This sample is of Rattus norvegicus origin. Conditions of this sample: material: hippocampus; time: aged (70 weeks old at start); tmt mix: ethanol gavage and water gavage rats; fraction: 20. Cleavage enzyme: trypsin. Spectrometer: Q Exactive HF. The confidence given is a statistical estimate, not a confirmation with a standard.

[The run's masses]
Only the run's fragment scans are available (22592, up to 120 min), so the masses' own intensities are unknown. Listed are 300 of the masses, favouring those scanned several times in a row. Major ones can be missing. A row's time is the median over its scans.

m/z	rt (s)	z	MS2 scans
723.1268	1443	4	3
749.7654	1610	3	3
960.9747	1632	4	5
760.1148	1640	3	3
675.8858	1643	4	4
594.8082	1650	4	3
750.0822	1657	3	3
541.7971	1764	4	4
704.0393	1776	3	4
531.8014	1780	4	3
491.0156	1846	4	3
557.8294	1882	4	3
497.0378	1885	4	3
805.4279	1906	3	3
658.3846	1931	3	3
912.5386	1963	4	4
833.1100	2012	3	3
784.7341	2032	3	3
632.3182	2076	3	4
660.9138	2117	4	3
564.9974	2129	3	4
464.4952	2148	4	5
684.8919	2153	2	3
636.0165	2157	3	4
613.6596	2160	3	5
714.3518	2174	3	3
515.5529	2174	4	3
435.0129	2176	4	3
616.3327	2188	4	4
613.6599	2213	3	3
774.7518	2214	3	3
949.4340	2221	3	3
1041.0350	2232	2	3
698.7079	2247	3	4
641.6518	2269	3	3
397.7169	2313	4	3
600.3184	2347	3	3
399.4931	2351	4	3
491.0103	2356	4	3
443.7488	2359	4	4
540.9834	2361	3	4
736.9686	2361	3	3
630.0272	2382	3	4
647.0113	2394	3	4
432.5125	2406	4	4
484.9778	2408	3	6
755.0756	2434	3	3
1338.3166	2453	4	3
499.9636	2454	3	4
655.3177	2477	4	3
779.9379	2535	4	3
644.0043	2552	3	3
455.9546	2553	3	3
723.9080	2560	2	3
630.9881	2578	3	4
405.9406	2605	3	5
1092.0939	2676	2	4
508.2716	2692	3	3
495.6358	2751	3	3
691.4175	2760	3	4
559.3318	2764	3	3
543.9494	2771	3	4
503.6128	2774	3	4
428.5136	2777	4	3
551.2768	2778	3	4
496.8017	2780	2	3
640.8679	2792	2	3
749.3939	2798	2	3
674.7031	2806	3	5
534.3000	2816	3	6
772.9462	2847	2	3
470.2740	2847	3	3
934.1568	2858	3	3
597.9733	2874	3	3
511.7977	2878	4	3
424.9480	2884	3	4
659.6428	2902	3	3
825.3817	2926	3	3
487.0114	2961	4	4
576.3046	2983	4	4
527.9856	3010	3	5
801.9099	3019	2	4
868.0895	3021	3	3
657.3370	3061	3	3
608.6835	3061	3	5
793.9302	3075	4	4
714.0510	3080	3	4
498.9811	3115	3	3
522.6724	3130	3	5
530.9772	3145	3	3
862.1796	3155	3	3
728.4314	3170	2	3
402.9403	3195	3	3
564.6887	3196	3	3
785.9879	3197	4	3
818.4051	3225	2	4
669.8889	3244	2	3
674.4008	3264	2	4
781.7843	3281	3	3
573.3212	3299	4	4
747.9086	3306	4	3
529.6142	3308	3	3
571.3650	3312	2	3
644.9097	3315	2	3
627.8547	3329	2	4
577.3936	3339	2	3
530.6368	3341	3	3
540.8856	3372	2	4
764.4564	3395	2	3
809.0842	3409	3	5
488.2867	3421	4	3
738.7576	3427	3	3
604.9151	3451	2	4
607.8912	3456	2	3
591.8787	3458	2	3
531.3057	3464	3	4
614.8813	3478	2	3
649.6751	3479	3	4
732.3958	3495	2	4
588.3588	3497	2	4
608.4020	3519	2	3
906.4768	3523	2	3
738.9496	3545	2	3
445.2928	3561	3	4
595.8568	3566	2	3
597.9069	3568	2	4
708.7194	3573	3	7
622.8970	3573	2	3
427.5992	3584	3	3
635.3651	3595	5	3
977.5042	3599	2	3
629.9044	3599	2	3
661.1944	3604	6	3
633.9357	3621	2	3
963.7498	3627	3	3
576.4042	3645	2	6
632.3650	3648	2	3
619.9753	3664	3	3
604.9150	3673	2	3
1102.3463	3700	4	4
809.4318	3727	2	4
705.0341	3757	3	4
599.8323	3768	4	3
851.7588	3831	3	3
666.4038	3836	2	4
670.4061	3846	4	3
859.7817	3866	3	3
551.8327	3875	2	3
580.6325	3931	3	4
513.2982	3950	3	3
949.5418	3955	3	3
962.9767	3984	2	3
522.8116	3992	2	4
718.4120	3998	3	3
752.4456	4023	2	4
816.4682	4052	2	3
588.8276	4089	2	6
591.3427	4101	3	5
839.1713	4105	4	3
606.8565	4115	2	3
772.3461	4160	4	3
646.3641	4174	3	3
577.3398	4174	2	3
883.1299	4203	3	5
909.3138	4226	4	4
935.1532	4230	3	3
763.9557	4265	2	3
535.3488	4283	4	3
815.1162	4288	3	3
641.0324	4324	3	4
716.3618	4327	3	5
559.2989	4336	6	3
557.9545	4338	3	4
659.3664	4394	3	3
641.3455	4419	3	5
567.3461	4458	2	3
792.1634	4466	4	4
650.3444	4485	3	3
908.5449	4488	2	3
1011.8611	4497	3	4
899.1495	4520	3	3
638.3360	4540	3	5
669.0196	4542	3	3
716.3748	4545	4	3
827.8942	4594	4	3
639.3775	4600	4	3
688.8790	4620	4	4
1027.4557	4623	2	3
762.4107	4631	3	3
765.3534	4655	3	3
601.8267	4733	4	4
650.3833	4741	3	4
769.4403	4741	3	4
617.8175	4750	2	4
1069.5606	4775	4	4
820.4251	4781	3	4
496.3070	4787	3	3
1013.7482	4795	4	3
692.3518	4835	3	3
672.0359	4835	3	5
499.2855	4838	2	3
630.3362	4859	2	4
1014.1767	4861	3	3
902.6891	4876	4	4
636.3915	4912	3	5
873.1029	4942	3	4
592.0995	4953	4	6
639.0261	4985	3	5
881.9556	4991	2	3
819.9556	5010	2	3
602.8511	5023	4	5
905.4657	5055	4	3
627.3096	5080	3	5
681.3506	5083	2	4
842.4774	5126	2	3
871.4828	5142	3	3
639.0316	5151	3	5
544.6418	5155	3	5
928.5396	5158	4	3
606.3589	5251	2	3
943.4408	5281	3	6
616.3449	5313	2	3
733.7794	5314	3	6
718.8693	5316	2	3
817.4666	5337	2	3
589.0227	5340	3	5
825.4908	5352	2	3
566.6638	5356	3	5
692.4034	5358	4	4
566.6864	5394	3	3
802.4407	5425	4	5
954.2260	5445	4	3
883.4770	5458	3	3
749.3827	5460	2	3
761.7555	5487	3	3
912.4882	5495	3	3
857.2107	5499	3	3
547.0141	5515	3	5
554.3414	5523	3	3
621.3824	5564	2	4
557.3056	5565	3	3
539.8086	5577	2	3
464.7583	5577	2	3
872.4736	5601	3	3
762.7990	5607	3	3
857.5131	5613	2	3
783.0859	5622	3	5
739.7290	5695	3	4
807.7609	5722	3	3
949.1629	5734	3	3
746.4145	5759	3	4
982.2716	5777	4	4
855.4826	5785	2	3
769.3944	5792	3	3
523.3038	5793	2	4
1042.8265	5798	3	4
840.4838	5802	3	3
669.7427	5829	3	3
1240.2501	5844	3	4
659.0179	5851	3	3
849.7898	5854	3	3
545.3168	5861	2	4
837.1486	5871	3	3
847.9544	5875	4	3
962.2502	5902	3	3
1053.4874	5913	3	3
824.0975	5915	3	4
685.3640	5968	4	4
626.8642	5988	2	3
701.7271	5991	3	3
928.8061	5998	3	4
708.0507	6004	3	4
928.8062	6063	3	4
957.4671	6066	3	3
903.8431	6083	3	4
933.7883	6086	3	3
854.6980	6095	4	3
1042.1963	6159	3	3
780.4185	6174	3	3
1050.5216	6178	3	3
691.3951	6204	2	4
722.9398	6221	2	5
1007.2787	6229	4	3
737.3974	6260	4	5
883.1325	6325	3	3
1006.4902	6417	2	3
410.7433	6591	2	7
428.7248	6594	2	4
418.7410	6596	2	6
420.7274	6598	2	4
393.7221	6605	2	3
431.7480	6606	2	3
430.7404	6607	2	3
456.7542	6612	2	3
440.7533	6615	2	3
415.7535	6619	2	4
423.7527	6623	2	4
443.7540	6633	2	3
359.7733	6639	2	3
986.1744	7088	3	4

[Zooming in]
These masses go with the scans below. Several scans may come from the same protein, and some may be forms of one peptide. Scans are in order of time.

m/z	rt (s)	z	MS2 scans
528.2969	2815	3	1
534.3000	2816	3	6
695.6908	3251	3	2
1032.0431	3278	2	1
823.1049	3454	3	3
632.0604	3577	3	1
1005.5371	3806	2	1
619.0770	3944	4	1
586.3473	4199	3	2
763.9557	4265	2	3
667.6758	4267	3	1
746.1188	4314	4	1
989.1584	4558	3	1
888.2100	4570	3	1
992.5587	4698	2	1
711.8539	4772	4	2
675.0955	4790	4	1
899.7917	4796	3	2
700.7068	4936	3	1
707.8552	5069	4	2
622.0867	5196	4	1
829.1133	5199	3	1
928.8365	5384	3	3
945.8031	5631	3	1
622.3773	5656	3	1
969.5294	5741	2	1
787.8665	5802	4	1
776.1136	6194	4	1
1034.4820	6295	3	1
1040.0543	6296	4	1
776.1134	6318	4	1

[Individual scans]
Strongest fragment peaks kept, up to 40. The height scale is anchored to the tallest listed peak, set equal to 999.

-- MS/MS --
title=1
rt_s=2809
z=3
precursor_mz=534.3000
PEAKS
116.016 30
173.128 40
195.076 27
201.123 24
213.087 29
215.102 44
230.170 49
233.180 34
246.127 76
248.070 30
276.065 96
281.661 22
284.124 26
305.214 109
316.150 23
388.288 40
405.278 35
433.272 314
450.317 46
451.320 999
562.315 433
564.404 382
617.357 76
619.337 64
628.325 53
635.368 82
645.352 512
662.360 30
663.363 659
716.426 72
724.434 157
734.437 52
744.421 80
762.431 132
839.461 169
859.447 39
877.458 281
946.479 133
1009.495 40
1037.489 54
Interpreted peaks: 173.128 is int TV-CO; 201.123 is int TV; 215.102 is int VD; 248.070 is int DC(cam)-CO; 276.065 is int DC(cam); 305.214 is intact tag; 316.150 is int TVD; 405.278 is a1+; 433.272 is b1+; 451.320 is y1+; 562.315 is b2+; 564.404 is y2+; 635.368 is a3+; 645.352 is b3-H2O+; 663.363 is b3+; 724.434 is y3+; 734.437 is a4+; 744.421 is b4-H2O+; 762.431 is b4+; 839.461 is y4+; 859.447 is b5-H2O+; 877.458 is b5+; 1009.495 is a6+; 1037.489 is b6+
Match: (tmtpro)-QETVDC(cam)LK(tmtpro), confident, 99%

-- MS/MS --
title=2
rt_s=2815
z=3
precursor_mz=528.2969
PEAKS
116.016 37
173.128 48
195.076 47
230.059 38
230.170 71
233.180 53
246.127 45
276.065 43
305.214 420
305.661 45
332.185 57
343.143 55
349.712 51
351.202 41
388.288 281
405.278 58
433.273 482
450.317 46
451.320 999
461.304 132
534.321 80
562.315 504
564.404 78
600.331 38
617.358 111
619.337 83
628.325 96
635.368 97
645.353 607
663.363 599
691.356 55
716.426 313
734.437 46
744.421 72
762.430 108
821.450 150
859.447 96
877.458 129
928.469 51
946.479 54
Relative to scan 1, this peptide measures about 18.01 Da lighter. Shared peaks include scan 1's b1+, b2+, b3+, b4+, y1+ and y2+. Moved by the same mass: scan 1's b5+ to 859.447, y4+ to 821.450.
Interpreted peaks: 305.214 is intact tag; 405.278 is a1+; 433.273 is b1+; 451.320 is y1+; 534.321 is a2+; 562.315 is b2+; 564.404 is y2+; 635.368 is a3+; 645.353 is b3-H2O+; 663.363 is b3+; 734.437 is a4+; 744.421 is b4-H2O+; 762.430 is b4+; 821.450 is y4+; 859.447 is b5+
Match: (tmtpro)-QETVD(-h2o)C(cam)LK(tmtpro), probable, 90%

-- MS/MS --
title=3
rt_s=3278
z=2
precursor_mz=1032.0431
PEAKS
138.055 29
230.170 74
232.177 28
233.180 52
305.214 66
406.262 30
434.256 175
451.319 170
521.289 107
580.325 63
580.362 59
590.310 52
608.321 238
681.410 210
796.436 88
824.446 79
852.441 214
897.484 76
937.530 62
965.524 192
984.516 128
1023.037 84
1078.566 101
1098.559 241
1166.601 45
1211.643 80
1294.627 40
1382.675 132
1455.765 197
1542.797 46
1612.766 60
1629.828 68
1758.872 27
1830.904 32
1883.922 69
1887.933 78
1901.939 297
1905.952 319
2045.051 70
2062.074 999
Interpreted peaks: 305.214 is intact tag; 406.262 is a1+; 434.256 is b1+; 451.319 is y1+; 521.289 is b2+; 580.325 is a3+; 580.362 is y2+; 590.310 is b3-H2O+; 608.321 is b3+; 681.410 is y3+; 796.436 is y4+; 824.446 is a5+; 852.441 is b5+; 897.484 is y5+; 937.530 is a6+; 965.524 is b6+; 984.516 is y6+; 1023.037 is parent-H2O++; 1098.559 is y7+; 1166.601 is b8+; 1211.643 is y8+; 1382.675 is b10+; 1455.765 is y10+; 1542.797 is y11+; 1612.766 is b12+; 1629.828 is y12+
Match: (tmtpro)-ESSPFINSTDTEK(tmtpro), confident, 99%

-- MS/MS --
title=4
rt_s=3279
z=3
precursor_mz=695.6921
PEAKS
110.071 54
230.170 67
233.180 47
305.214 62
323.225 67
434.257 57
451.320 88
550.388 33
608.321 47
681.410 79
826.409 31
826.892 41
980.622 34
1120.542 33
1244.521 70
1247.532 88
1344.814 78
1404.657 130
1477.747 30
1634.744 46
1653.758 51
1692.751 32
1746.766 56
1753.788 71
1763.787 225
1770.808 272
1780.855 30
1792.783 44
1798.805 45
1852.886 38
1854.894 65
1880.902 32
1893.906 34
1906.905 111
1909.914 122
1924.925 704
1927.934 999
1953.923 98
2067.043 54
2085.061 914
Interpreted peaks: 305.214 is intact tag; 434.257 is b1+; 451.320 is y1+; 608.321 is b3+; 681.410 is y3+; 826.409 is y12++; 1120.542 is y7+; 1404.657 is b10+; 1477.747 is y10+; 1634.744 is b12+; 2085.061 is parent+
Match: (tmtpro)-ESSPFINSTDTEK(tmtpro) with a sodium ion in place of a proton (+21.982 Da) (unlocalised), possible, 40%

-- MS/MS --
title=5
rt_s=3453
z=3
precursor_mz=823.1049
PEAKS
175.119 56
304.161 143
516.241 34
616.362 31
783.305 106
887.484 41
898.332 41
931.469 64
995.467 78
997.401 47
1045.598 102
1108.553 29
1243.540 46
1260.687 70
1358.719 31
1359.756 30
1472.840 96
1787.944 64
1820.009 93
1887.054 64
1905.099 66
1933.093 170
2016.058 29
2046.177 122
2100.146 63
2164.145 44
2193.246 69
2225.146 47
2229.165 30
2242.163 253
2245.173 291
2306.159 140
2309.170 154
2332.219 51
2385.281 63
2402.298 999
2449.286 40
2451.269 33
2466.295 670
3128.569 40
Interpreted peaks: 175.119 is y1+; 304.161 is y2+; 516.241 is y4+; 616.362 is b3-CH4SO+; 931.469 is b6-CH4SO+; 995.467 is b6+; 1045.598 is y6+; 1108.553 is b7+; 1260.687 is y8+; 1358.719 is b10-CH4SO+; 1359.756 is y9+; 1472.840 is y10+; 1787.944 is y13+; 2016.058 is y15+; 2100.146 is b14-CH4SO+; 2164.145 is b14+
Match: (tmtpro)-M(ox)LDAEDIVNTPK(tmtpro)PDER, confident, 99%

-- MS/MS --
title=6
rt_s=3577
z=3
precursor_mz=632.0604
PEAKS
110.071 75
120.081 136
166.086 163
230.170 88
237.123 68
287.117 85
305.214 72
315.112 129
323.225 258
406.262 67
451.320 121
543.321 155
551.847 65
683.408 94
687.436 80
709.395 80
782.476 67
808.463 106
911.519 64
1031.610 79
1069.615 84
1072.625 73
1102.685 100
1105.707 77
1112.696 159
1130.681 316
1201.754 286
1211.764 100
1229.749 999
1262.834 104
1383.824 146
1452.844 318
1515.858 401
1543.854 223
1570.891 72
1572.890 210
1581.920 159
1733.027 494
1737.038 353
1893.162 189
Interpreted peaks: 120.081 is imm. F; 305.214 is intact tag; 451.320 is y1+; 683.408 is y3+; 782.476 is y4+; 911.519 is y5+; 1112.696 is b4+; 1211.764 is b5+
Match: (tmtpro)-K(tmtpro)FVEVMTK(tmtpro), probable, 90%

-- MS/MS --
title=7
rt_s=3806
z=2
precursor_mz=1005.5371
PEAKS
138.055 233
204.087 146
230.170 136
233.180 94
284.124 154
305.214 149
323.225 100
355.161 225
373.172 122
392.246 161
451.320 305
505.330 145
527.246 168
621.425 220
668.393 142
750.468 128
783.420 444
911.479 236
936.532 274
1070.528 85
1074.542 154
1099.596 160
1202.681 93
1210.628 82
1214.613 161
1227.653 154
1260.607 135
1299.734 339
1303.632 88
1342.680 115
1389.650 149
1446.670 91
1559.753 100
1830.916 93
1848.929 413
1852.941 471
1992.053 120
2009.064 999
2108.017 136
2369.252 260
Interpreted peaks: 305.214 is intact tag; 392.246 is b1+; 451.320 is y1+; 505.330 is b2+; 621.425 is y3+; 668.393 is b3+; 750.468 is y4+; 783.420 is b4+; 911.479 is b5+; 936.532 is y6+; 1074.542 is b6+; 1099.596 is y7+; 1210.628 is y8-NH3+; 1227.653 is y8+; 1260.607 is b8+; 1342.680 is y9+; 1389.650 is b9+; 1446.670 is b10+; 1559.753 is b11+
Match: (tmtpro)-SLYDQYGEEGLK(tmtpro), confident, 99%

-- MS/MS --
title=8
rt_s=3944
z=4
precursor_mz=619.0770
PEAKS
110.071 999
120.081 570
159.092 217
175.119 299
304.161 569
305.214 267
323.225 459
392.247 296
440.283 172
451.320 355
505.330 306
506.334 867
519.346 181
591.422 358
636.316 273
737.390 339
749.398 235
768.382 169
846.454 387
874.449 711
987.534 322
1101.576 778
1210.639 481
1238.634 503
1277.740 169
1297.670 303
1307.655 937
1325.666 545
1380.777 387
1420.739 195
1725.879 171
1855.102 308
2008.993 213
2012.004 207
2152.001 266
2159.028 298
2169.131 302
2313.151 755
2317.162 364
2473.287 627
Interpreted peaks: none made
Match: none found

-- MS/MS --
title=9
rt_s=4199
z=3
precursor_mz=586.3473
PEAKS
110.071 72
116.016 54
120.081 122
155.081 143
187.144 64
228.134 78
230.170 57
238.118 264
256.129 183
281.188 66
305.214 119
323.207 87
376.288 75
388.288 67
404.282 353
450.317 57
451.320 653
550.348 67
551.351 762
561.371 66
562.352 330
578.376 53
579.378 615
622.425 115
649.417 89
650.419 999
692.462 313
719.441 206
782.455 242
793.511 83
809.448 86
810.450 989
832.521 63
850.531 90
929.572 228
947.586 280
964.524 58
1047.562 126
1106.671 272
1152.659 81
Interpreted peaks: 120.081 is imm. F; 155.081 is int PG; 238.118 is int PGT-H2O; 256.129 is int PGT; 305.214 is intact tag; 376.288 is a1+; 404.282 is b1+; 451.320 is y1+; 551.351 is b2+; 561.371 is y2-H2O+; 562.352 is y2-NH3+; 579.378 is y2+; 622.425 is a3+; 650.419 is b3+; 692.462 is y3+; 782.455 is a4+; 793.511 is y4+; 810.450 is b4+; 832.521 is y5-H2O+; 850.531 is y5+; 929.572 is y6-H2O+; 947.586 is y6+; 964.524 is b6+; 1047.562 is b7-H2O+
Match: (tmtpro)-VFVC(cam)PGTLQK(tmtpro), confident, 99%

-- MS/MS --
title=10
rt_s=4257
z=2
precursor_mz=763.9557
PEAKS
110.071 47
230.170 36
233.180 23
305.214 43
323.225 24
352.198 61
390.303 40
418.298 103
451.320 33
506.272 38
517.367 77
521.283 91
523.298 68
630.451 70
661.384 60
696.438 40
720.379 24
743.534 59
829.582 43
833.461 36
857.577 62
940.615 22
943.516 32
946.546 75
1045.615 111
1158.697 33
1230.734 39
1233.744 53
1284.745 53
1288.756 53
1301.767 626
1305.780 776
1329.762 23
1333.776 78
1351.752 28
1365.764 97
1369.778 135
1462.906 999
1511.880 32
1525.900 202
Interpreted peaks: 305.214 is intact tag; 352.198 is y3-NH3+; 390.303 is a1+; 418.298 is b1+; 506.272 is y5-NH3+; 517.367 is b2+; 523.298 is y5+; 630.451 is b3+; 720.379 is y7-CH4SO+; 743.534 is b4+; 829.582 is a5+; 833.461 is y8-CH4SO+; 857.577 is b5+; 940.615 is b6-CH4SO+; 946.546 is y9-CH4SO+; 1045.615 is y10-CH4SO+; 1158.697 is b8+
Match: (tmtpro)-LVLLNM(ox)PGPPR, probable, 90%

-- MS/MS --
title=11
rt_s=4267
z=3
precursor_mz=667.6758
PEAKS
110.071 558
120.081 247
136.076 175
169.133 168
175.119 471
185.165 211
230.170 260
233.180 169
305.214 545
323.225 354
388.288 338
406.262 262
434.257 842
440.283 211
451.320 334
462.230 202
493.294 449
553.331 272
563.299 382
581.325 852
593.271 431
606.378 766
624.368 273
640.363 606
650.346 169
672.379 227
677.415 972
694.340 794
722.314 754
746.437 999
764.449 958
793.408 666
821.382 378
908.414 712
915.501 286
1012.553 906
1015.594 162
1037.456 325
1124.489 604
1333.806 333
Interpreted peaks: 175.119 is y1+; 305.214 is intact tag; 406.262 is b1+; 462.230 is y4+; 493.294 is b2+; 593.271 is y5+; 606.378 is b3+; 677.415 is b4+; 722.314 is y6+; 746.437 is b5-H2O+; 764.449 is b5+; 821.382 is y7+; 908.414 is y8+; 1037.456 is y9+; 1124.489 is y10+
Match: (tmtpro)-TSLASLSESVEMTGER, confident, 99%

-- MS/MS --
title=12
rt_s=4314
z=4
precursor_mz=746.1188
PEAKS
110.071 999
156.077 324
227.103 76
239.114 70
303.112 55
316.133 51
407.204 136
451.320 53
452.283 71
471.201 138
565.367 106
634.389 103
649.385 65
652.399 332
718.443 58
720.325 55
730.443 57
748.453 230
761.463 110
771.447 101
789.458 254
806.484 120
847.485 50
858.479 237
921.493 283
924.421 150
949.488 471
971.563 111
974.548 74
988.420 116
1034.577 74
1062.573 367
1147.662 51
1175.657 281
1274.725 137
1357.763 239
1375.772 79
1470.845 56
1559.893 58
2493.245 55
Interpreted peaks: 110.071 is imm. H; 156.077 is y1+; 239.114 is y2-CH4SO+; 303.112 is y2+; 316.133 is int PAM(ox); 407.204 is y4-CH4SO+; 452.283 is b1+; 471.201 is y4+; 565.367 is b2+; 634.389 is b3-H2O+; 652.399 is b3+; 761.463 is a4+; 771.447 is b4-H2O+; 789.458 is b4+; 921.493 is a5+; 924.421 is y9-CH4SO+; 949.488 is b5+; 988.420 is y9+; 1034.577 is a6+; 1062.573 is b6+; 1147.662 is a7+; 1175.657 is b7+; 1274.725 is b8+; 1357.763 is b9-H2O+; 1375.772 is b9+; 1470.845 is b10-H2O+; 1559.893 is b11+; 2493.245 is b19-H2O+
Match: (tmtpro)-FLSHC(cam)LLVTLAC(cam)HHPGDFTPAM(ox)H, confident, 99%

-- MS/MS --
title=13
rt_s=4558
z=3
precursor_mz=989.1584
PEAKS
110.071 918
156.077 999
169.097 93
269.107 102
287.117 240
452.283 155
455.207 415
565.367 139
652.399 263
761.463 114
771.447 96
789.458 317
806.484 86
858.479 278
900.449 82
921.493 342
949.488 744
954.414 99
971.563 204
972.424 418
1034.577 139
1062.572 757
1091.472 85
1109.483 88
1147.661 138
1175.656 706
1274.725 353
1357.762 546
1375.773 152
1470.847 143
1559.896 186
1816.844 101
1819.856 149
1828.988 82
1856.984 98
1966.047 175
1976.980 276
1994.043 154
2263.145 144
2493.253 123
Against scan 12, this peptide measures about 15.99 Da lighter. Shared peaks include that scan's b4+, b5+, b6+, b7+, b8+, b9+, b11+ and y1+. Shifted by that mass: scan 12's y2+ to 287.117, y4+ to 455.207, y9+ to 972.424.
Interpreted peaks: 110.071 is imm. H; 156.077 is y1+; 169.097 is int PA; 269.107 is y2-H2O+; 287.117 is y2+; 452.283 is b1+; 455.207 is y4+; 565.367 is b2+; 652.399 is b3+; 761.463 is a4+; 771.447 is b4-H2O+; 789.458 is b4+; 921.493 is a5+; 949.488 is b5+; 954.414 is y9-H2O+; 972.424 is y9+; 1034.577 is a6+; 1062.572 is b6+; 1091.472 is y10-H2O+; 1109.483 is y10+; 1147.661 is a7+; 1175.656 is b7+; 1274.725 is b8+; 1357.762 is b9-H2O+; 1375.773 is b9+; 1470.847 is b10-H2O+; 1559.896 is b11+; 1828.988 is a13+; 1856.984 is b13+; 1966.047 is a14+; 1994.043 is b14+; 2263.145 is b17+; 2493.253 is b19-H2O+
Match: (tmtpro)-FLSHC(cam)LLVTLAC(cam)HHPGDFTPAMH, confident, 99%

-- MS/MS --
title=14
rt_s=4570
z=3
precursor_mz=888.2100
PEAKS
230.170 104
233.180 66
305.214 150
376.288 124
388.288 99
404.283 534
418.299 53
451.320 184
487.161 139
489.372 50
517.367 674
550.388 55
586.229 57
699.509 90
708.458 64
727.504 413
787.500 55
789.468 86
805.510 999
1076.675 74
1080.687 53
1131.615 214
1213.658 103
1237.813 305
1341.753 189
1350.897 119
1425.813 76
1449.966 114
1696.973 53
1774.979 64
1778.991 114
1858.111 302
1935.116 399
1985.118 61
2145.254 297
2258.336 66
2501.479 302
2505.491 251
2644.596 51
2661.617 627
Interpreted peaks: 305.214 is intact tag; 376.288 is a1+; 404.283 is b1+; 451.320 is y1+; 487.161 is int PC(cam)ND; 489.372 is a2+; 517.367 is b2+; 550.388 is y2+; 586.229 is int PC(cam)NDV; 699.509 is a4+; 708.458 is y4+; 727.504 is b4+; 787.500 is y5-H2O+; 805.510 is y5+; 1213.658 is b8+; 1237.813 is y6+; 1350.897 is y7+; 1425.813 is b10+; 1449.966 is y8+; 1858.111 is b11+
Match: (tmtpro)-VIPLPC(cam)NDVIK(tmtpro)PGTVK(tmtpro), confident, 99%

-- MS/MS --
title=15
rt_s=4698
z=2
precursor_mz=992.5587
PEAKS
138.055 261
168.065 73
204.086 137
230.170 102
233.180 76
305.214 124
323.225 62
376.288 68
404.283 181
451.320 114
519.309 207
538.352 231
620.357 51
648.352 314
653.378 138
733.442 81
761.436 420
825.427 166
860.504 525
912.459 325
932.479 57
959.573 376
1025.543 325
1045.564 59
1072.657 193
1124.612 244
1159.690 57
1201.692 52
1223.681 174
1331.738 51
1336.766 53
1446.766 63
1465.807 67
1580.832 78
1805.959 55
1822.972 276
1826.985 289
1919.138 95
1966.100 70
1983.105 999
Interpreted peaks: 305.214 is intact tag; 376.288 is a1+; 404.283 is b1+; 451.320 is y1+; 519.309 is b2+; 538.352 is y2+; 620.357 is a3+; 648.352 is b3+; 653.378 is y3+; 733.442 is a4+; 761.436 is b4+; 825.427 is y5+; 860.504 is b5+; 912.459 is y6+; 959.573 is b6+; 1025.543 is y7+; 1072.657 is b7+; 1124.612 is y8+; 1159.690 is b8+; 1223.681 is y9+; 1331.738 is b10+; 1336.766 is y10+; 1446.766 is b11+; 1465.807 is y11+; 1580.832 is y12+
Match: (tmtpro)-VDEIVVLSGDN(deam)SK(tmtpro), confident, 99%

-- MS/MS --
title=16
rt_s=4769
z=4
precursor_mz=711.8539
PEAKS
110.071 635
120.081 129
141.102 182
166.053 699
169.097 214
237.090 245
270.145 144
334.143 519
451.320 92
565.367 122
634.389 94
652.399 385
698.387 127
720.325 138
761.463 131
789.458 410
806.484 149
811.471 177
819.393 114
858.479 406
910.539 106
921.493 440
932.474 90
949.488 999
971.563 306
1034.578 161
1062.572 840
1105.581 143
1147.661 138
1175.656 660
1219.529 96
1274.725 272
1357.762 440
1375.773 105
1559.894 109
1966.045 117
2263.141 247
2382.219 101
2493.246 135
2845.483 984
Relative to scan 12, this peptide measures about 137.06 Da lighter. Recurring here: that scan's b3+, b4+, b5+, b6+, b7+, b8+, b9+ and b11+. Moved by the same mass: scan 12's y2+ to 166.053 (y1+ here), y4+ to 334.143 (y3+ here).
Interpreted peaks: 110.071 is imm. H; 120.081 is imm. F; 141.102 is int PA-CO; 166.053 is y1+; 169.097 is int PA; 237.090 is y2+; 270.145 is y3-CH4SO+; 334.143 is y3+; 565.367 is b2+; 634.389 is b3-H2O+; 652.399 is b3+; 761.463 is a4+; 789.458 is b4+; 921.493 is a5+; 949.488 is b5+; 1034.578 is a6+; 1062.572 is b6+; 1147.661 is a7+; 1175.656 is b7+; 1274.725 is b8+; 1357.762 is b9-H2O+; 1375.773 is b9+; 1559.894 is b11+; 2263.141 is b17+; 2493.246 is b19-H2O+
Match: (tmtpro)-FLSHC(cam)LLVTLAC(cam)HHPGDFTPAM(ox), confident, 99%

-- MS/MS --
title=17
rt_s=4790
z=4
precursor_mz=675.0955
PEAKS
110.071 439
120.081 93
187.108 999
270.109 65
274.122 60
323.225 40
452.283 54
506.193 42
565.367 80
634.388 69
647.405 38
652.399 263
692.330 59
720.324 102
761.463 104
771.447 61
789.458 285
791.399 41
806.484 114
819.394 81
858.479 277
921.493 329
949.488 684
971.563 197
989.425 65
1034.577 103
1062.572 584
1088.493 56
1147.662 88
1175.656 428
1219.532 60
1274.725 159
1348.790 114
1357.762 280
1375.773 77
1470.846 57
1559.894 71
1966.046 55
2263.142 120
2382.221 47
Against scan 13, the neutral mass is about 268.10 Da lighter. The peaks in common include scan 13's b4+, b5+, b6+, b7+, b8+, b9+, b11+ and b17+. Shifted by that mass: that scan's y4+ to 187.108 (y2+ here).
Interpreted peaks: 110.071 is imm. H; 120.081 is imm. F; 187.108 is y2+; 270.109 is int PGD; 274.122 is int C(cam)L; 452.283 is b1+; 506.193 is int AC(cam)HH; 565.367 is b2+; 634.388 is b3-H2O+; 652.399 is b3+; 761.463 is a4+; 771.447 is b4-H2O+; 789.458 is b4+; 921.493 is a5+; 949.488 is b5+; 1034.577 is a6+; 1062.572 is b6+; 1147.662 is a7+; 1175.656 is b7+; 1274.725 is b8+; 1357.762 is b9-H2O+; 1375.773 is b9+; 1470.846 is b10-H2O+; 1559.894 is b11+; 2263.142 is b17+
Match: (tmtpro)-FLSHC(cam)LLVTLAC(cam)HHPGDFTPA, confident, 99%

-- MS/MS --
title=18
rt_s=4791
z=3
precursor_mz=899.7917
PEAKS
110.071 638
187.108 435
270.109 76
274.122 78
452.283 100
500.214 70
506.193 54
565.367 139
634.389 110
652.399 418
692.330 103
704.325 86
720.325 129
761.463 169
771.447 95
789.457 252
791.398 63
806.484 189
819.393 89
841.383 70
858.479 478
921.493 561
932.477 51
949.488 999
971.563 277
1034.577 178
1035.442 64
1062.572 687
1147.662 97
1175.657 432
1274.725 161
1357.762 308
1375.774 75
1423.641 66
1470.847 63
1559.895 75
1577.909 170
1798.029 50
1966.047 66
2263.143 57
The same neutral mass as scan 17, at another charge and at about the same time. Shared peaks include that scan's b5+, b6+, b7+, b8+, b9+, b11+, b17+ and y2+.
Interpreted peaks: 110.071 is imm. H; 187.108 is y2+; 270.109 is int PGD; 274.122 is int C(cam)L; 452.283 is b1+; 506.193 is int AC(cam)HH; 565.367 is b2+; 634.389 is b3-H2O+; 652.399 is b3+; 704.325 is y7+; 761.463 is a4+; 771.447 is b4-H2O+; 789.457 is b4+; 841.383 is y8+; 921.493 is a5+; 949.488 is b5+; 1034.577 is a6+; 1062.572 is b6+; 1147.662 is a7+; 1175.657 is b7+; 1274.725 is b8+; 1357.762 is b9-H2O+; 1375.774 is b9+; 1423.641 is y13+; 1470.847 is b10-H2O+; 1559.895 is b11+; 2263.143 is b17+
Match: (tmtpro)-FLSHC(cam)LLVTLAC(cam)HHPGDFTPA, confident, 99%

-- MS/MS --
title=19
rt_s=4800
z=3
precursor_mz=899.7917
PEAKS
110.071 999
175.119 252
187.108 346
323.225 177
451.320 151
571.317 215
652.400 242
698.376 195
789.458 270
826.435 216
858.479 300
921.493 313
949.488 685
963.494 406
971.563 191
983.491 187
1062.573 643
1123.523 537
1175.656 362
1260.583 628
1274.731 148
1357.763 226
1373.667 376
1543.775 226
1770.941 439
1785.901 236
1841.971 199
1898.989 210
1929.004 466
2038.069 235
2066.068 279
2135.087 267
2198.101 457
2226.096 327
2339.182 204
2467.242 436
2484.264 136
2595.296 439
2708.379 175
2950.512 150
The same precursor as scan 18 and at about the same time. The peaks in common include that scan's b3+, b4+, b5+, b6+, b7+, b8+ and y2+.
Interpreted peaks: 110.071 is imm. H; 187.108 is y2+; 652.400 is b3+; 789.458 is b4+; 921.493 is a5+; 949.488 is b5+; 1062.573 is b6+; 1175.656 is b7+; 1274.731 is b8+; 1357.763 is b9-H2O+
Match: (tmtpro)-FLSHC(cam)LLVTLAC(cam)HHPGDFTPA, probable, 90%

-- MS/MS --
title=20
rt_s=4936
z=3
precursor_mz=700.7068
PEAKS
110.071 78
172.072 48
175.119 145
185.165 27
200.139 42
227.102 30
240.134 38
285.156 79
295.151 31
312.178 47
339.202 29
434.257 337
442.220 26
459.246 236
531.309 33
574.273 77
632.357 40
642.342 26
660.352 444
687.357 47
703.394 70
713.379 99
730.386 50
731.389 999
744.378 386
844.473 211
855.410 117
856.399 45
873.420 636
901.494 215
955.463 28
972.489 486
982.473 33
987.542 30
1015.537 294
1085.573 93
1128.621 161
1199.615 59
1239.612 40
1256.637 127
Interpreted peaks: 110.071 is imm. H; 172.072 is int GN; 175.119 is y1+; 227.102 is int PE; 285.156 is int LGN; 295.151 is y2-NH3+; 312.178 is y2+; 434.257 is b1+; 442.220 is y3-NH3+; 459.246 is y3+; 531.309 is b2+; 574.273 is y4+; 632.357 is a3+; 642.342 is b3-H2O+; 660.352 is b3+; 687.357 is y5+; 703.394 is a4+; 713.379 is b4-H2O+; 731.389 is b4+; 744.378 is y6+; 844.473 is b5+; 855.410 is y7-H2O+; 856.399 is y7-NH3+; 873.420 is y7+; 901.494 is b6+; 955.463 is y8-NH3+; 972.489 is y8+; 987.542 is a7+; 1015.537 is b7+; 1085.573 is y9+; 1128.621 is b8+; 1199.615 is y10+; 1239.612 is y11-NH3+; 1256.637 is y11+
Match: (tmtpro)-EPEALGNLVEGLDFHR, confident, 99%

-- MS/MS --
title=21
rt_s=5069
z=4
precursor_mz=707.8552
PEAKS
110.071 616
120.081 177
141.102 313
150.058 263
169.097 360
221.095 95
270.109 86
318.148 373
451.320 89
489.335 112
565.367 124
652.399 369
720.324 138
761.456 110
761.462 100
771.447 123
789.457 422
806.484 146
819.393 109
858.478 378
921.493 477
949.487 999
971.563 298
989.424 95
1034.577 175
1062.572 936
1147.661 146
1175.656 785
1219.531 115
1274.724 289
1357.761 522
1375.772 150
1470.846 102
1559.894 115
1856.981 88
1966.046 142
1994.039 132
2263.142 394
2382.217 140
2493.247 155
Compared with scan 16, this peptide measures about 15.99 Da lighter. Recurring here: scan 16's b4+, b5+, b6+, b7+, b8+, b9+, b11+ and b17+. Shifted by that mass: scan 16's y1+ to 150.058, y2+ to 221.095, y3+ to 318.148.
Interpreted peaks: 110.071 is imm. H; 120.081 is imm. F; 141.102 is int PA-CO; 150.058 is y1+; 169.097 is int PA; 221.095 is y2+; 270.109 is int PGD; 318.148 is y3+; 565.367 is b2+; 652.399 is b3+; 761.462 is a4+; 771.447 is b4-H2O+; 789.457 is b4+; 921.493 is a5+; 949.487 is b5+; 1034.577 is a6+; 1062.572 is b6+; 1147.661 is a7+; 1175.656 is b7+; 1274.724 is b8+; 1357.761 is b9-H2O+; 1375.772 is b9+; 1470.846 is b10-H2O+; 1559.894 is b11+; 1856.981 is b13+; 1966.046 is a14+; 1994.039 is b14+; 2263.142 is b17+; 2493.247 is b19-H2O+
Match: (tmtpro)-FLSHC(cam)LLVTLAC(cam)HHPGDFTPAM, confident, 99%

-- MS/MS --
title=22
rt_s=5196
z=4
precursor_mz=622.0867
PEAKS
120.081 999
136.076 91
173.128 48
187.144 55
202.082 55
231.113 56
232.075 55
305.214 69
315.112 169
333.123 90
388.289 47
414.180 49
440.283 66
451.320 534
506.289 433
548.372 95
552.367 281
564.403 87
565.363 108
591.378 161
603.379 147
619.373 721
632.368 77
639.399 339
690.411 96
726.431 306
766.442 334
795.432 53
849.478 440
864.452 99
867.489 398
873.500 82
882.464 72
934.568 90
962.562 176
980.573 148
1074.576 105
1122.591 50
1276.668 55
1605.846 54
Interpreted peaks: 120.081 is imm. F; 202.082 is int SN; 232.075 is int C(cam)A; 305.214 is intact tag; 315.112 is int C(cam)AT-H2O; 333.123 is int C(cam)AT; 451.320 is y1+; 506.289 is b2+; 552.367 is y2+; 591.378 is a3+; 619.373 is b3+; 639.399 is y3+; 726.431 is y4+; 766.442 is b4+; 849.478 is b5-H2O+; 867.489 is b5+; 873.500 is y5+; 962.562 is b6-H2O+; 980.573 is b6+; 1074.576 is y7+; 1122.591 is b7-H2O+
Match: (tmtpro)-SNIFTIC(cam)ATVSNFSSTK(tmtpro), confident, 99%

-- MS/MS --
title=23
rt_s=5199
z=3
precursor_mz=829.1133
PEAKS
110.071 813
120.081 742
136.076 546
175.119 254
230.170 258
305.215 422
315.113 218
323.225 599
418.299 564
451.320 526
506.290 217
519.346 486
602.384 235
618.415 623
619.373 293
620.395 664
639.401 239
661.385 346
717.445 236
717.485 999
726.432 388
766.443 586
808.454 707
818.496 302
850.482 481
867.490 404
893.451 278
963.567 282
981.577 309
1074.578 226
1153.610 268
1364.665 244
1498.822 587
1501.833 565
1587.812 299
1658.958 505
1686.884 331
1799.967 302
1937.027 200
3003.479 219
The same neutral mass as scan 22, in a different charge state and at about the same time. Recurring here: that scan's b2+, b3+, b4+, b5+, y1+, y3+, y4+ and y7+.
Interpreted peaks: 120.081 is imm. F; 305.215 is intact tag; 451.320 is y1+; 506.290 is b2+; 619.373 is b3+; 639.401 is y3+; 726.432 is y4+; 766.443 is b4+; 867.490 is b5+; 1074.578 is y7+
Match: (tmtpro)-SNIFTIC(cam)ATVSNFSSTK(tmtpro), confident, 99%

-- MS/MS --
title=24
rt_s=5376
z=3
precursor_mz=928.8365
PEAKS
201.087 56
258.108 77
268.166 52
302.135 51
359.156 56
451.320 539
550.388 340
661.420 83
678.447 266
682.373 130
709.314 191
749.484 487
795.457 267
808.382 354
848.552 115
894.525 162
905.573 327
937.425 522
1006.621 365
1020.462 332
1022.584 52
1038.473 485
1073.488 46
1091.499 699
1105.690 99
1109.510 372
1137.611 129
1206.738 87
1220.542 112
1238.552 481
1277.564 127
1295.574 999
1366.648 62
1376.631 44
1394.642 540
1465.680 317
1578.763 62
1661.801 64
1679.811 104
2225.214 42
Interpreted peaks: 201.087 is int AE; 258.108 is int AEG; 302.135 is int ETA; 359.156 is int TAEG; 451.320 is y1+; 550.388 is y2+; 661.420 is y3-NH3+; 678.447 is y3+; 709.314 is b3+; 749.484 is y4+; 808.382 is b4+; 848.552 is y5+; 905.573 is y6+; 937.425 is b5+; 1006.621 is y7+; 1020.462 is b6-H2O+; 1038.473 is b6+; 1091.499 is b7-H2O+; 1105.690 is y8+; 1109.510 is b7+; 1206.738 is y9+; 1220.542 is b8-H2O+; 1238.552 is b8+; 1277.564 is b9-H2O+; 1295.574 is b9+; 1366.648 is a10+; 1376.631 is b10-H2O+; 1394.642 is b10+; 1465.680 is b11+; 1578.763 is b12+; 1661.801 is b13-H2O+; 1679.811 is b13+
Match: (tmtpro)-C(cam)EDVETAEGVALTVTGVAQVK(tmtpro), confident, 99%

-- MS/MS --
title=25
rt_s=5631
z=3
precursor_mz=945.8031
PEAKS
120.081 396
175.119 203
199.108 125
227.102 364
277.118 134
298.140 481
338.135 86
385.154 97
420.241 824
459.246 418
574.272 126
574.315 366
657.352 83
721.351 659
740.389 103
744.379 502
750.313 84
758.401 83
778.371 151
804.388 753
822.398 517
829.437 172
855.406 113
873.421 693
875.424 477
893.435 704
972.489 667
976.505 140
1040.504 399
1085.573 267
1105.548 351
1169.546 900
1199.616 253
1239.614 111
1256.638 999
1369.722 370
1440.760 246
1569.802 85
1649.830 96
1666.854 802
Compared with scan 20, the neutral mass is about 735.29 Da heavier. Recurring here: that scan's y3+, y4+, y6+, y7+, y8+, y9+, y10+ and y11+. Shifted by that mass: that scan's b1+ to 1169.546 (b8+ here).
Interpreted peaks: 120.081 is imm. F; 175.119 is y1+; 199.108 is int EP-CO; 227.102 is int EP; 277.118 is int FE; 298.140 is int PEA; 420.241 is b1+; 459.246 is y3+; 574.272 is y4+; 574.315 is b3+; 657.352 is b4-CH4SO+; 721.351 is b4+; 744.379 is y6+; 758.401 is b5-CH4SO+; 804.388 is b5-H2O+; 822.398 is b5+; 829.437 is b6-CH4SO+; 855.406 is y7-H2O+; 873.421 is y7+; 875.424 is b6-H2O+; 893.435 is b6+; 972.489 is y8+; 976.505 is b7-CH4SO+; 1040.504 is b7+; 1085.573 is y9+; 1105.548 is b8-CH4SO+; 1169.546 is b8+; 1199.616 is y10+; 1239.614 is y11-NH3+; 1256.638 is y11+; 1369.722 is y12+; 1440.760 is y13+; 1569.802 is y14+; 1649.830 is y15-NH3+; 1666.854 is y15+
Match: (tmtpro)-DPGM(ox)TAFEPEALGNLVEGLDFHR, probable, 95%

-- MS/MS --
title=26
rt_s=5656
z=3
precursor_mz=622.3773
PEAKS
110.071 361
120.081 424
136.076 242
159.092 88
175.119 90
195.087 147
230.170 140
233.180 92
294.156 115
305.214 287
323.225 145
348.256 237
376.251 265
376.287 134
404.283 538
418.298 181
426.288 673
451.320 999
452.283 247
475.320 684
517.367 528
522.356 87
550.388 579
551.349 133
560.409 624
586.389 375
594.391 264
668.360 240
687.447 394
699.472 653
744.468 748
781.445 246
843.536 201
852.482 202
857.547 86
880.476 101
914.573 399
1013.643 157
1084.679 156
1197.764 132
Interpreted peaks: 110.071 is imm. H; 195.087 is int GH; 294.156 is int VGH; 305.214 is intact tag; 376.287 is a1+; 404.283 is b1+; 451.320 is y1+; 517.367 is b2+; 550.388 is y2+; 668.360 is b3+; 687.447 is y3+; 744.468 is y4+; 781.445 is b4+; 843.536 is y5+; 852.482 is b5+; 914.573 is y6+; 1013.643 is y7+; 1084.679 is y8+; 1197.764 is y9+
Match: (tmtpro)-VLC(triox)LAVAVGHVK(tmtpro), probable, 90%

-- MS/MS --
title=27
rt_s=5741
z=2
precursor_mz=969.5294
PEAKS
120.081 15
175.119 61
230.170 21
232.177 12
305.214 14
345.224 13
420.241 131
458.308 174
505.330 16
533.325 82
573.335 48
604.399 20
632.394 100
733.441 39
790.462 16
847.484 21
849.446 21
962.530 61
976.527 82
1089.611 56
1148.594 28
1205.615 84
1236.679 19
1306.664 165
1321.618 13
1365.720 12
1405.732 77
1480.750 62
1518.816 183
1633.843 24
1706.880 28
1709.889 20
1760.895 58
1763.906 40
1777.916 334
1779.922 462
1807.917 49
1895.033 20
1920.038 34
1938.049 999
Interpreted peaks: 120.081 is imm. F; 175.119 is y1+; 305.214 is intact tag; 345.224 is y3+; 420.241 is b1+; 458.308 is y4+; 505.330 is a2+; 533.325 is b2+; 573.335 is y5+; 604.399 is a3+; 632.394 is b3+; 733.441 is b4+; 790.462 is b5+; 847.484 is b6+; 849.446 is y7+; 962.530 is y8+; 976.527 is b7+; 1089.611 is b8+; 1148.594 is y10+; 1205.615 is y11+; 1236.679 is b9+; 1306.664 is y12+; 1365.720 is b10+; 1405.732 is y13+; 1480.750 is b11+; 1518.816 is y14+; 1938.049 is parent+
Match: (tmtpro)-DLVTGGELFEDIVAR, confident, 99%

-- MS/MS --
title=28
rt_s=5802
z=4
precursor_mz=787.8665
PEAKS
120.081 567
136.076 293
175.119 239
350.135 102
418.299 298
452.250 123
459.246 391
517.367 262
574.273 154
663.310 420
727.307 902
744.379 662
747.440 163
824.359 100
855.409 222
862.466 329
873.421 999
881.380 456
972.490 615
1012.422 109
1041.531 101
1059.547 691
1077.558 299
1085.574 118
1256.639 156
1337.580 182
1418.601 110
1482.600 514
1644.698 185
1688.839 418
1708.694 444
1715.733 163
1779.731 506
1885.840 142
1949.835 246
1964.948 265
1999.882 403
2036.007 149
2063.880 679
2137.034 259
Relative to scan 25, the neutral mass is about 313.05 Da heavier. Shared peaks include scan 25's y1+, y3+, y4+, y6+, y7+, y8+, y9+ and y11+.
Interpreted peaks: 120.081 is imm. F; 175.119 is y1+; 452.250 is b1+; 459.246 is y3+; 574.273 is y4+; 663.310 is b3-CH4SO+; 727.307 is b3+; 744.379 is y6+; 824.359 is b4+; 855.409 is y7-H2O+; 873.421 is y7+; 881.380 is b5+; 972.490 is y8+; 1012.422 is b6+; 1085.574 is y9+; 1256.639 is y11+; 1644.698 is b12-CH4SO+; 1688.839 is y15+; 1708.694 is b12+; 1715.733 is b13-CH4SO+; 1779.731 is b13+; 1885.840 is b15-CH4SO+; 1949.835 is b15+; 1964.948 is y17+; 1999.882 is b16-CH4SO+; 2063.880 is b16+; 2137.034 is y19+
Match: (tmtpro)-M(ox)C(cam)DPGMTAFEPEALGNLVEGLDFHR + a sodium ion in place of a proton (+21.982 Da) (site open), probable, 90%

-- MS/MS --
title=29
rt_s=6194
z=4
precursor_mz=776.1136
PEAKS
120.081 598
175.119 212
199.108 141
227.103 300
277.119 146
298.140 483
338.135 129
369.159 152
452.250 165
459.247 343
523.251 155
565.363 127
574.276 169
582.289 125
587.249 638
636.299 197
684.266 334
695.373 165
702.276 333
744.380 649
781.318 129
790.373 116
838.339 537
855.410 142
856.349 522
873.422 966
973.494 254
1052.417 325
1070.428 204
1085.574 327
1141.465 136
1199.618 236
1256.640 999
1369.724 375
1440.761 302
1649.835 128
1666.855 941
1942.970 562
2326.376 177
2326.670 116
Relative to scan 20, the neutral mass is about 1001.33 Da heavier. The peaks in common include that scan's y1+, y3+, y4+, y6+, y7+, y9+, y10+ and y11+.
Interpreted peaks: 120.081 is imm. F; 175.119 is y1+; 199.108 is int EP-CO; 227.103 is int EP; 277.119 is int FE; 298.140 is int PEA; 459.247 is y3+; 574.276 is y4+; 582.289 is int PEALGN; 587.249 is b2+; 684.266 is b3-H2O+; 702.276 is b3+; 744.380 is y6+; 781.318 is b4-H2O+; 838.339 is b5-H2O+; 855.410 is y7-H2O+; 856.349 is b5+; 873.422 is y7+; 1070.428 is b7-H2O+; 1085.574 is y9+; 1141.465 is b8-H2O+; 1199.618 is y10+; 1256.640 is y11+; 1369.724 is y12+; 1440.761 is y13+; 1649.835 is y15-NH3+; 1666.855 is y15+; 1942.970 is y17+
Match: (tmtpro)-MC(triox)DPGMTAFEPEALGNLVEGLDFHR, probable, 90%

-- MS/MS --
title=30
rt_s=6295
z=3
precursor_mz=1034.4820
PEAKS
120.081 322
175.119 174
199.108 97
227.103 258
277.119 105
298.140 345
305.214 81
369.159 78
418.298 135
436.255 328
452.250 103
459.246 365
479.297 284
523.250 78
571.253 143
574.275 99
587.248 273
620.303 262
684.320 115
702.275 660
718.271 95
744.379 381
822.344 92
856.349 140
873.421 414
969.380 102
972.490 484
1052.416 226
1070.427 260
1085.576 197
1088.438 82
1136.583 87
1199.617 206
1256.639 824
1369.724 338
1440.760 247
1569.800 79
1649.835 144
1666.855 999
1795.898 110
Same neutral mass as scan 29, in a different charge state, but 2 min later. Shared peaks include that scan's y6+, y7+, y9+, y10+, y11+, y12+, y13+ and y15+.
Interpreted peaks: 120.081 is imm. F; 175.119 is y1+; 199.108 is int EP-CO; 227.103 is int EP; 277.119 is int FE; 298.140 is int PEA; 305.214 is intact tag; 436.255 is b1+; 459.246 is y3+; 574.275 is y4+; 587.248 is b2+; 620.303 is y11-NH3++; 702.275 is b3+; 744.379 is y6+; 856.349 is b5+; 873.421 is y7+; 969.380 is b6-H2O+; 972.490 is y8+; 1070.427 is b7-H2O+; 1085.576 is y9+; 1088.438 is b7+; 1199.617 is y10+; 1256.639 is y11+; 1369.724 is y12+; 1440.760 is y13+; 1569.800 is y14+; 1649.835 is y15-NH3+; 1666.855 is y15+; 1795.898 is y16+
Match: (tmtpro)-MC(triox)DPGMTAFEPEALGNLVEGLDFHR, probable, 90%

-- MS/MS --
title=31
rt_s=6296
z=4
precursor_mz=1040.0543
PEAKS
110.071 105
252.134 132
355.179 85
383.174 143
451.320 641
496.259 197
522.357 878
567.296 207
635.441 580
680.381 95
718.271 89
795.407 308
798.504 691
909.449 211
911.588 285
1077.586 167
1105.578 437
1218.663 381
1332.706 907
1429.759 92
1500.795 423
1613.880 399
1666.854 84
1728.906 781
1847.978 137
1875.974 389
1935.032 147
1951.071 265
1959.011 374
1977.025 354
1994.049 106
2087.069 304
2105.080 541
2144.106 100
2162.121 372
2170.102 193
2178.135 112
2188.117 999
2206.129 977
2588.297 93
Interpreted peaks: 110.071 is imm. H; 252.134 is int PPG; 383.174 is int PPGM; 451.320 is y1+; 496.259 is int PPGML; 522.357 is y2+; 567.296 is int PPGMLA; 635.441 is y3+; 798.504 is y4+; 911.588 is y5+; 1077.586 is a7+; 1105.578 is b7+; 1218.663 is b8+; 1332.706 is b9+; 1429.759 is b10+; 1500.795 is b11+; 1613.880 is b12+; 1728.906 is b13+; 1847.978 is a14+; 1875.974 is b14+; 1951.071 is y15+; 1959.011 is b15-H2O+; 1977.025 is b15+; 2087.069 is b16-H2O+; 2105.080 is b16+; 2178.135 is a17+; 2188.117 is b17-H2O+; 2206.129 is b17+; 2588.297 is b21+
Match: (tmtpro)-MLGFTNHINPALDFTQTPPGMLALDNMLYLAK(tmtpro) via the M+1 peak, confident, 99%

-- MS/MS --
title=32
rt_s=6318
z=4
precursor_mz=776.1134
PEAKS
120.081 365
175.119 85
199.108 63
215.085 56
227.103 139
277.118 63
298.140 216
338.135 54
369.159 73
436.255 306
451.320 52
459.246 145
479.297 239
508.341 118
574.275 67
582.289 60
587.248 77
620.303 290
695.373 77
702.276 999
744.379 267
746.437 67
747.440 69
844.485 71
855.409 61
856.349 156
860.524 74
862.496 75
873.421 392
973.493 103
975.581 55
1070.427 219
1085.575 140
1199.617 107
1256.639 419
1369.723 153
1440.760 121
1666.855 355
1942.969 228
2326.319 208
Same neutral mass as scan 30, in a different charge state and at about the same time. The peaks in common include scan 30's y6+, y7+, y9+, y10+, y11+, y12+, y13+ and y15+.
Interpreted peaks: 120.081 is imm. F; 175.119 is y1+; 199.108 is int EP-CO; 227.103 is int EP; 277.118 is int FE; 298.140 is int PEA; 436.255 is b1+; 459.246 is y3+; 574.275 is y4+; 582.289 is int PEALGN; 587.248 is b2+; 620.303 is y11-NH3++; 702.276 is b3+; 744.379 is y6+; 855.409 is y7-H2O+; 856.349 is b5+; 873.421 is y7+; 1070.427 is b7-H2O+; 1085.575 is y9+; 1199.617 is y10+; 1256.639 is y11+; 1369.723 is y12+; 1440.760 is y13+; 1666.855 is y15+; 1942.969 is y17+
Match: (tmtpro)-MC(triox)DPGMTAFEPEALGNLVEGLDFHR, probable, 90%

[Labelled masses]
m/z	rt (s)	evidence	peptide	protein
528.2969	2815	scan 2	(tmtpro)-QETVD(-h2o)C(cam)LK(tmtpro)	Camk2a (or a close relative)
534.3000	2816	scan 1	(tmtpro)-QETVDC(cam)LK(tmtpro)	Camk2a (or a close relative)
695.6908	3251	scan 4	(tmtpro)-ESSPFINSTDTEK(tmtpro) with a sodium ion in place of a proton (+21.982 Da) (unlocalised) (only a guess)	Slc12a5, if the peptide is right
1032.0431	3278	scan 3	(tmtpro)-ESSPFINSTDTEK(tmtpro)	Slc12a5
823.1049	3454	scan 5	(tmtpro)-M(ox)LDAEDIVNTPK(tmtpro)PDER	Actn2
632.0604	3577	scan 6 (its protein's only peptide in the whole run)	(tmtpro)-K(tmtpro)FVEVMTK(tmtpro)	Stx3 (rests on one peptide)
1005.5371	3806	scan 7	(tmtpro)-SLYDQYGEEGLK(tmtpro)	Dnajb5
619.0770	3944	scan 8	no label	-
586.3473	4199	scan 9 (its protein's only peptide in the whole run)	(tmtpro)-VFVC(cam)PGTLQK(tmtpro)	Adgrl1 (rests on one peptide)
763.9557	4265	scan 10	(tmtpro)-LVLLNM(ox)PGPPR	Slc12a5
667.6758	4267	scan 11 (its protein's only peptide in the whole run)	(tmtpro)-TSLASLSESVEMTGER	Usp31 (rests on one peptide)
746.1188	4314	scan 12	(tmtpro)-FLSHC(cam)LLVTLAC(cam)HHPGDFTPAM(ox)H	Hba1 (or a close relative)
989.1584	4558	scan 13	(tmtpro)-FLSHC(cam)LLVTLAC(cam)HHPGDFTPAMH	Hba1 (or a close relative)
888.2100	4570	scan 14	(tmtpro)-VIPLPC(cam)NDVIK(tmtpro)PGTVK(tmtpro)	Dnajb5
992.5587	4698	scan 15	(tmtpro)-VDEIVVLSGDN(deam)SK(tmtpro)	Flot2
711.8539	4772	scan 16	(tmtpro)-FLSHC(cam)LLVTLAC(cam)HHPGDFTPAM(ox)	Hba1 (or a close relative)
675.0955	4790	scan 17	(tmtpro)-FLSHC(cam)LLVTLAC(cam)HHPGDFTPA	Hba1 (or a close relative)
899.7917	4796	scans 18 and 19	(tmtpro)-FLSHC(cam)LLVTLAC(cam)HHPGDFTPA	Hba1 (or a close relative)
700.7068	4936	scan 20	(tmtpro)-EPEALGNLVEGLDFHR	Camk2a
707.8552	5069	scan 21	(tmtpro)-FLSHC(cam)LLVTLAC(cam)HHPGDFTPAM	Hba1 (or a close relative)
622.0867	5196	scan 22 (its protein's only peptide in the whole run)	(tmtpro)-SNIFTIC(cam)ATVSNFSSTK(tmtpro)	Agap3 (rests on one peptide)
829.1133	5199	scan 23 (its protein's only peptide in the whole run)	(tmtpro)-SNIFTIC(cam)ATVSNFSSTK(tmtpro)	Agap3 (rests on one peptide)
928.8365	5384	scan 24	(tmtpro)-C(cam)EDVETAEGVALTVTGVAQVK(tmtpro)	Flot2
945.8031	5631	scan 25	(tmtpro)-DPGM(ox)TAFEPEALGNLVEGLDFHR	Camk2a
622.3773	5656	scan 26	(tmtpro)-VLC(triox)LAVAVGHVK(tmtpro)	Rpl10a
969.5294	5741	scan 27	(tmtpro)-DLVTGGELFEDIVAR	Camk2a (or a close relative)
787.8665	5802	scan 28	(tmtpro)-M(ox)C(cam)DPGMTAFEPEALGNLVEGLDFHR with a sodium ion in place of a proton (+21.982 Da); the site is not settled	Camk2a
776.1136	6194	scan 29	(tmtpro)-MC(triox)DPGMTAFEPEALGNLVEGLDFHR	Camk2a
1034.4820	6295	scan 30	(tmtpro)-MC(triox)DPGMTAFEPEALGNLVEGLDFHR	Camk2a
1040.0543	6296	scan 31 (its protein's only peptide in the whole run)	(tmtpro)-MLGFTNHINPALDFTQTPPGMLALDNMLYLAK(tmtpro) via the M+1 peak	Elmo2 (rests on one peptide)
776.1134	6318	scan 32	(tmtpro)-MC(triox)DPGMTAFEPEALGNLVEGLDFHR	Camk2a

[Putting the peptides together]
- Scans 1, 2, 20, 25, 27, 28, 29, 30 and 32: 5 peptides of Calcium/calmodulin-dependent protein kinase type II subunit alpha (Camk2a, P11275). These scans cover residues 90-104, 284-291 and 372-396 of its 478 residues. 2 of the peptides could also come from a close relative.
- Scans 3 and 10: 2 peptides of Solute carrier family 12 member 5 (Slc12a5, Q63633). These scans cover residues 47-59 and 1092-1102 of its 1139 residues. Scan 4 may belong here too.
- Scans 7 and 14: 2 peptides of DnaJ heat shock protein family (Hsp40) member B5 (Dnajb5, A0A0G2K9H9). These scans cover residues 134-145 and 359-374 of its 420 residues.
- Scans 12, 13, 16, 17, 18, 19 and 21: 3 peptides of Hemoglobin subunit alpha-1/2 (Hba1, P01946). These scans cover residues 101-123 of its 142 residues.
- Scans 15 and 24: 2 peptides of Flotillin-2 (Flot2, Q9Z2S9). These scans cover residues 56-76 and 378-390 of its 428 residues.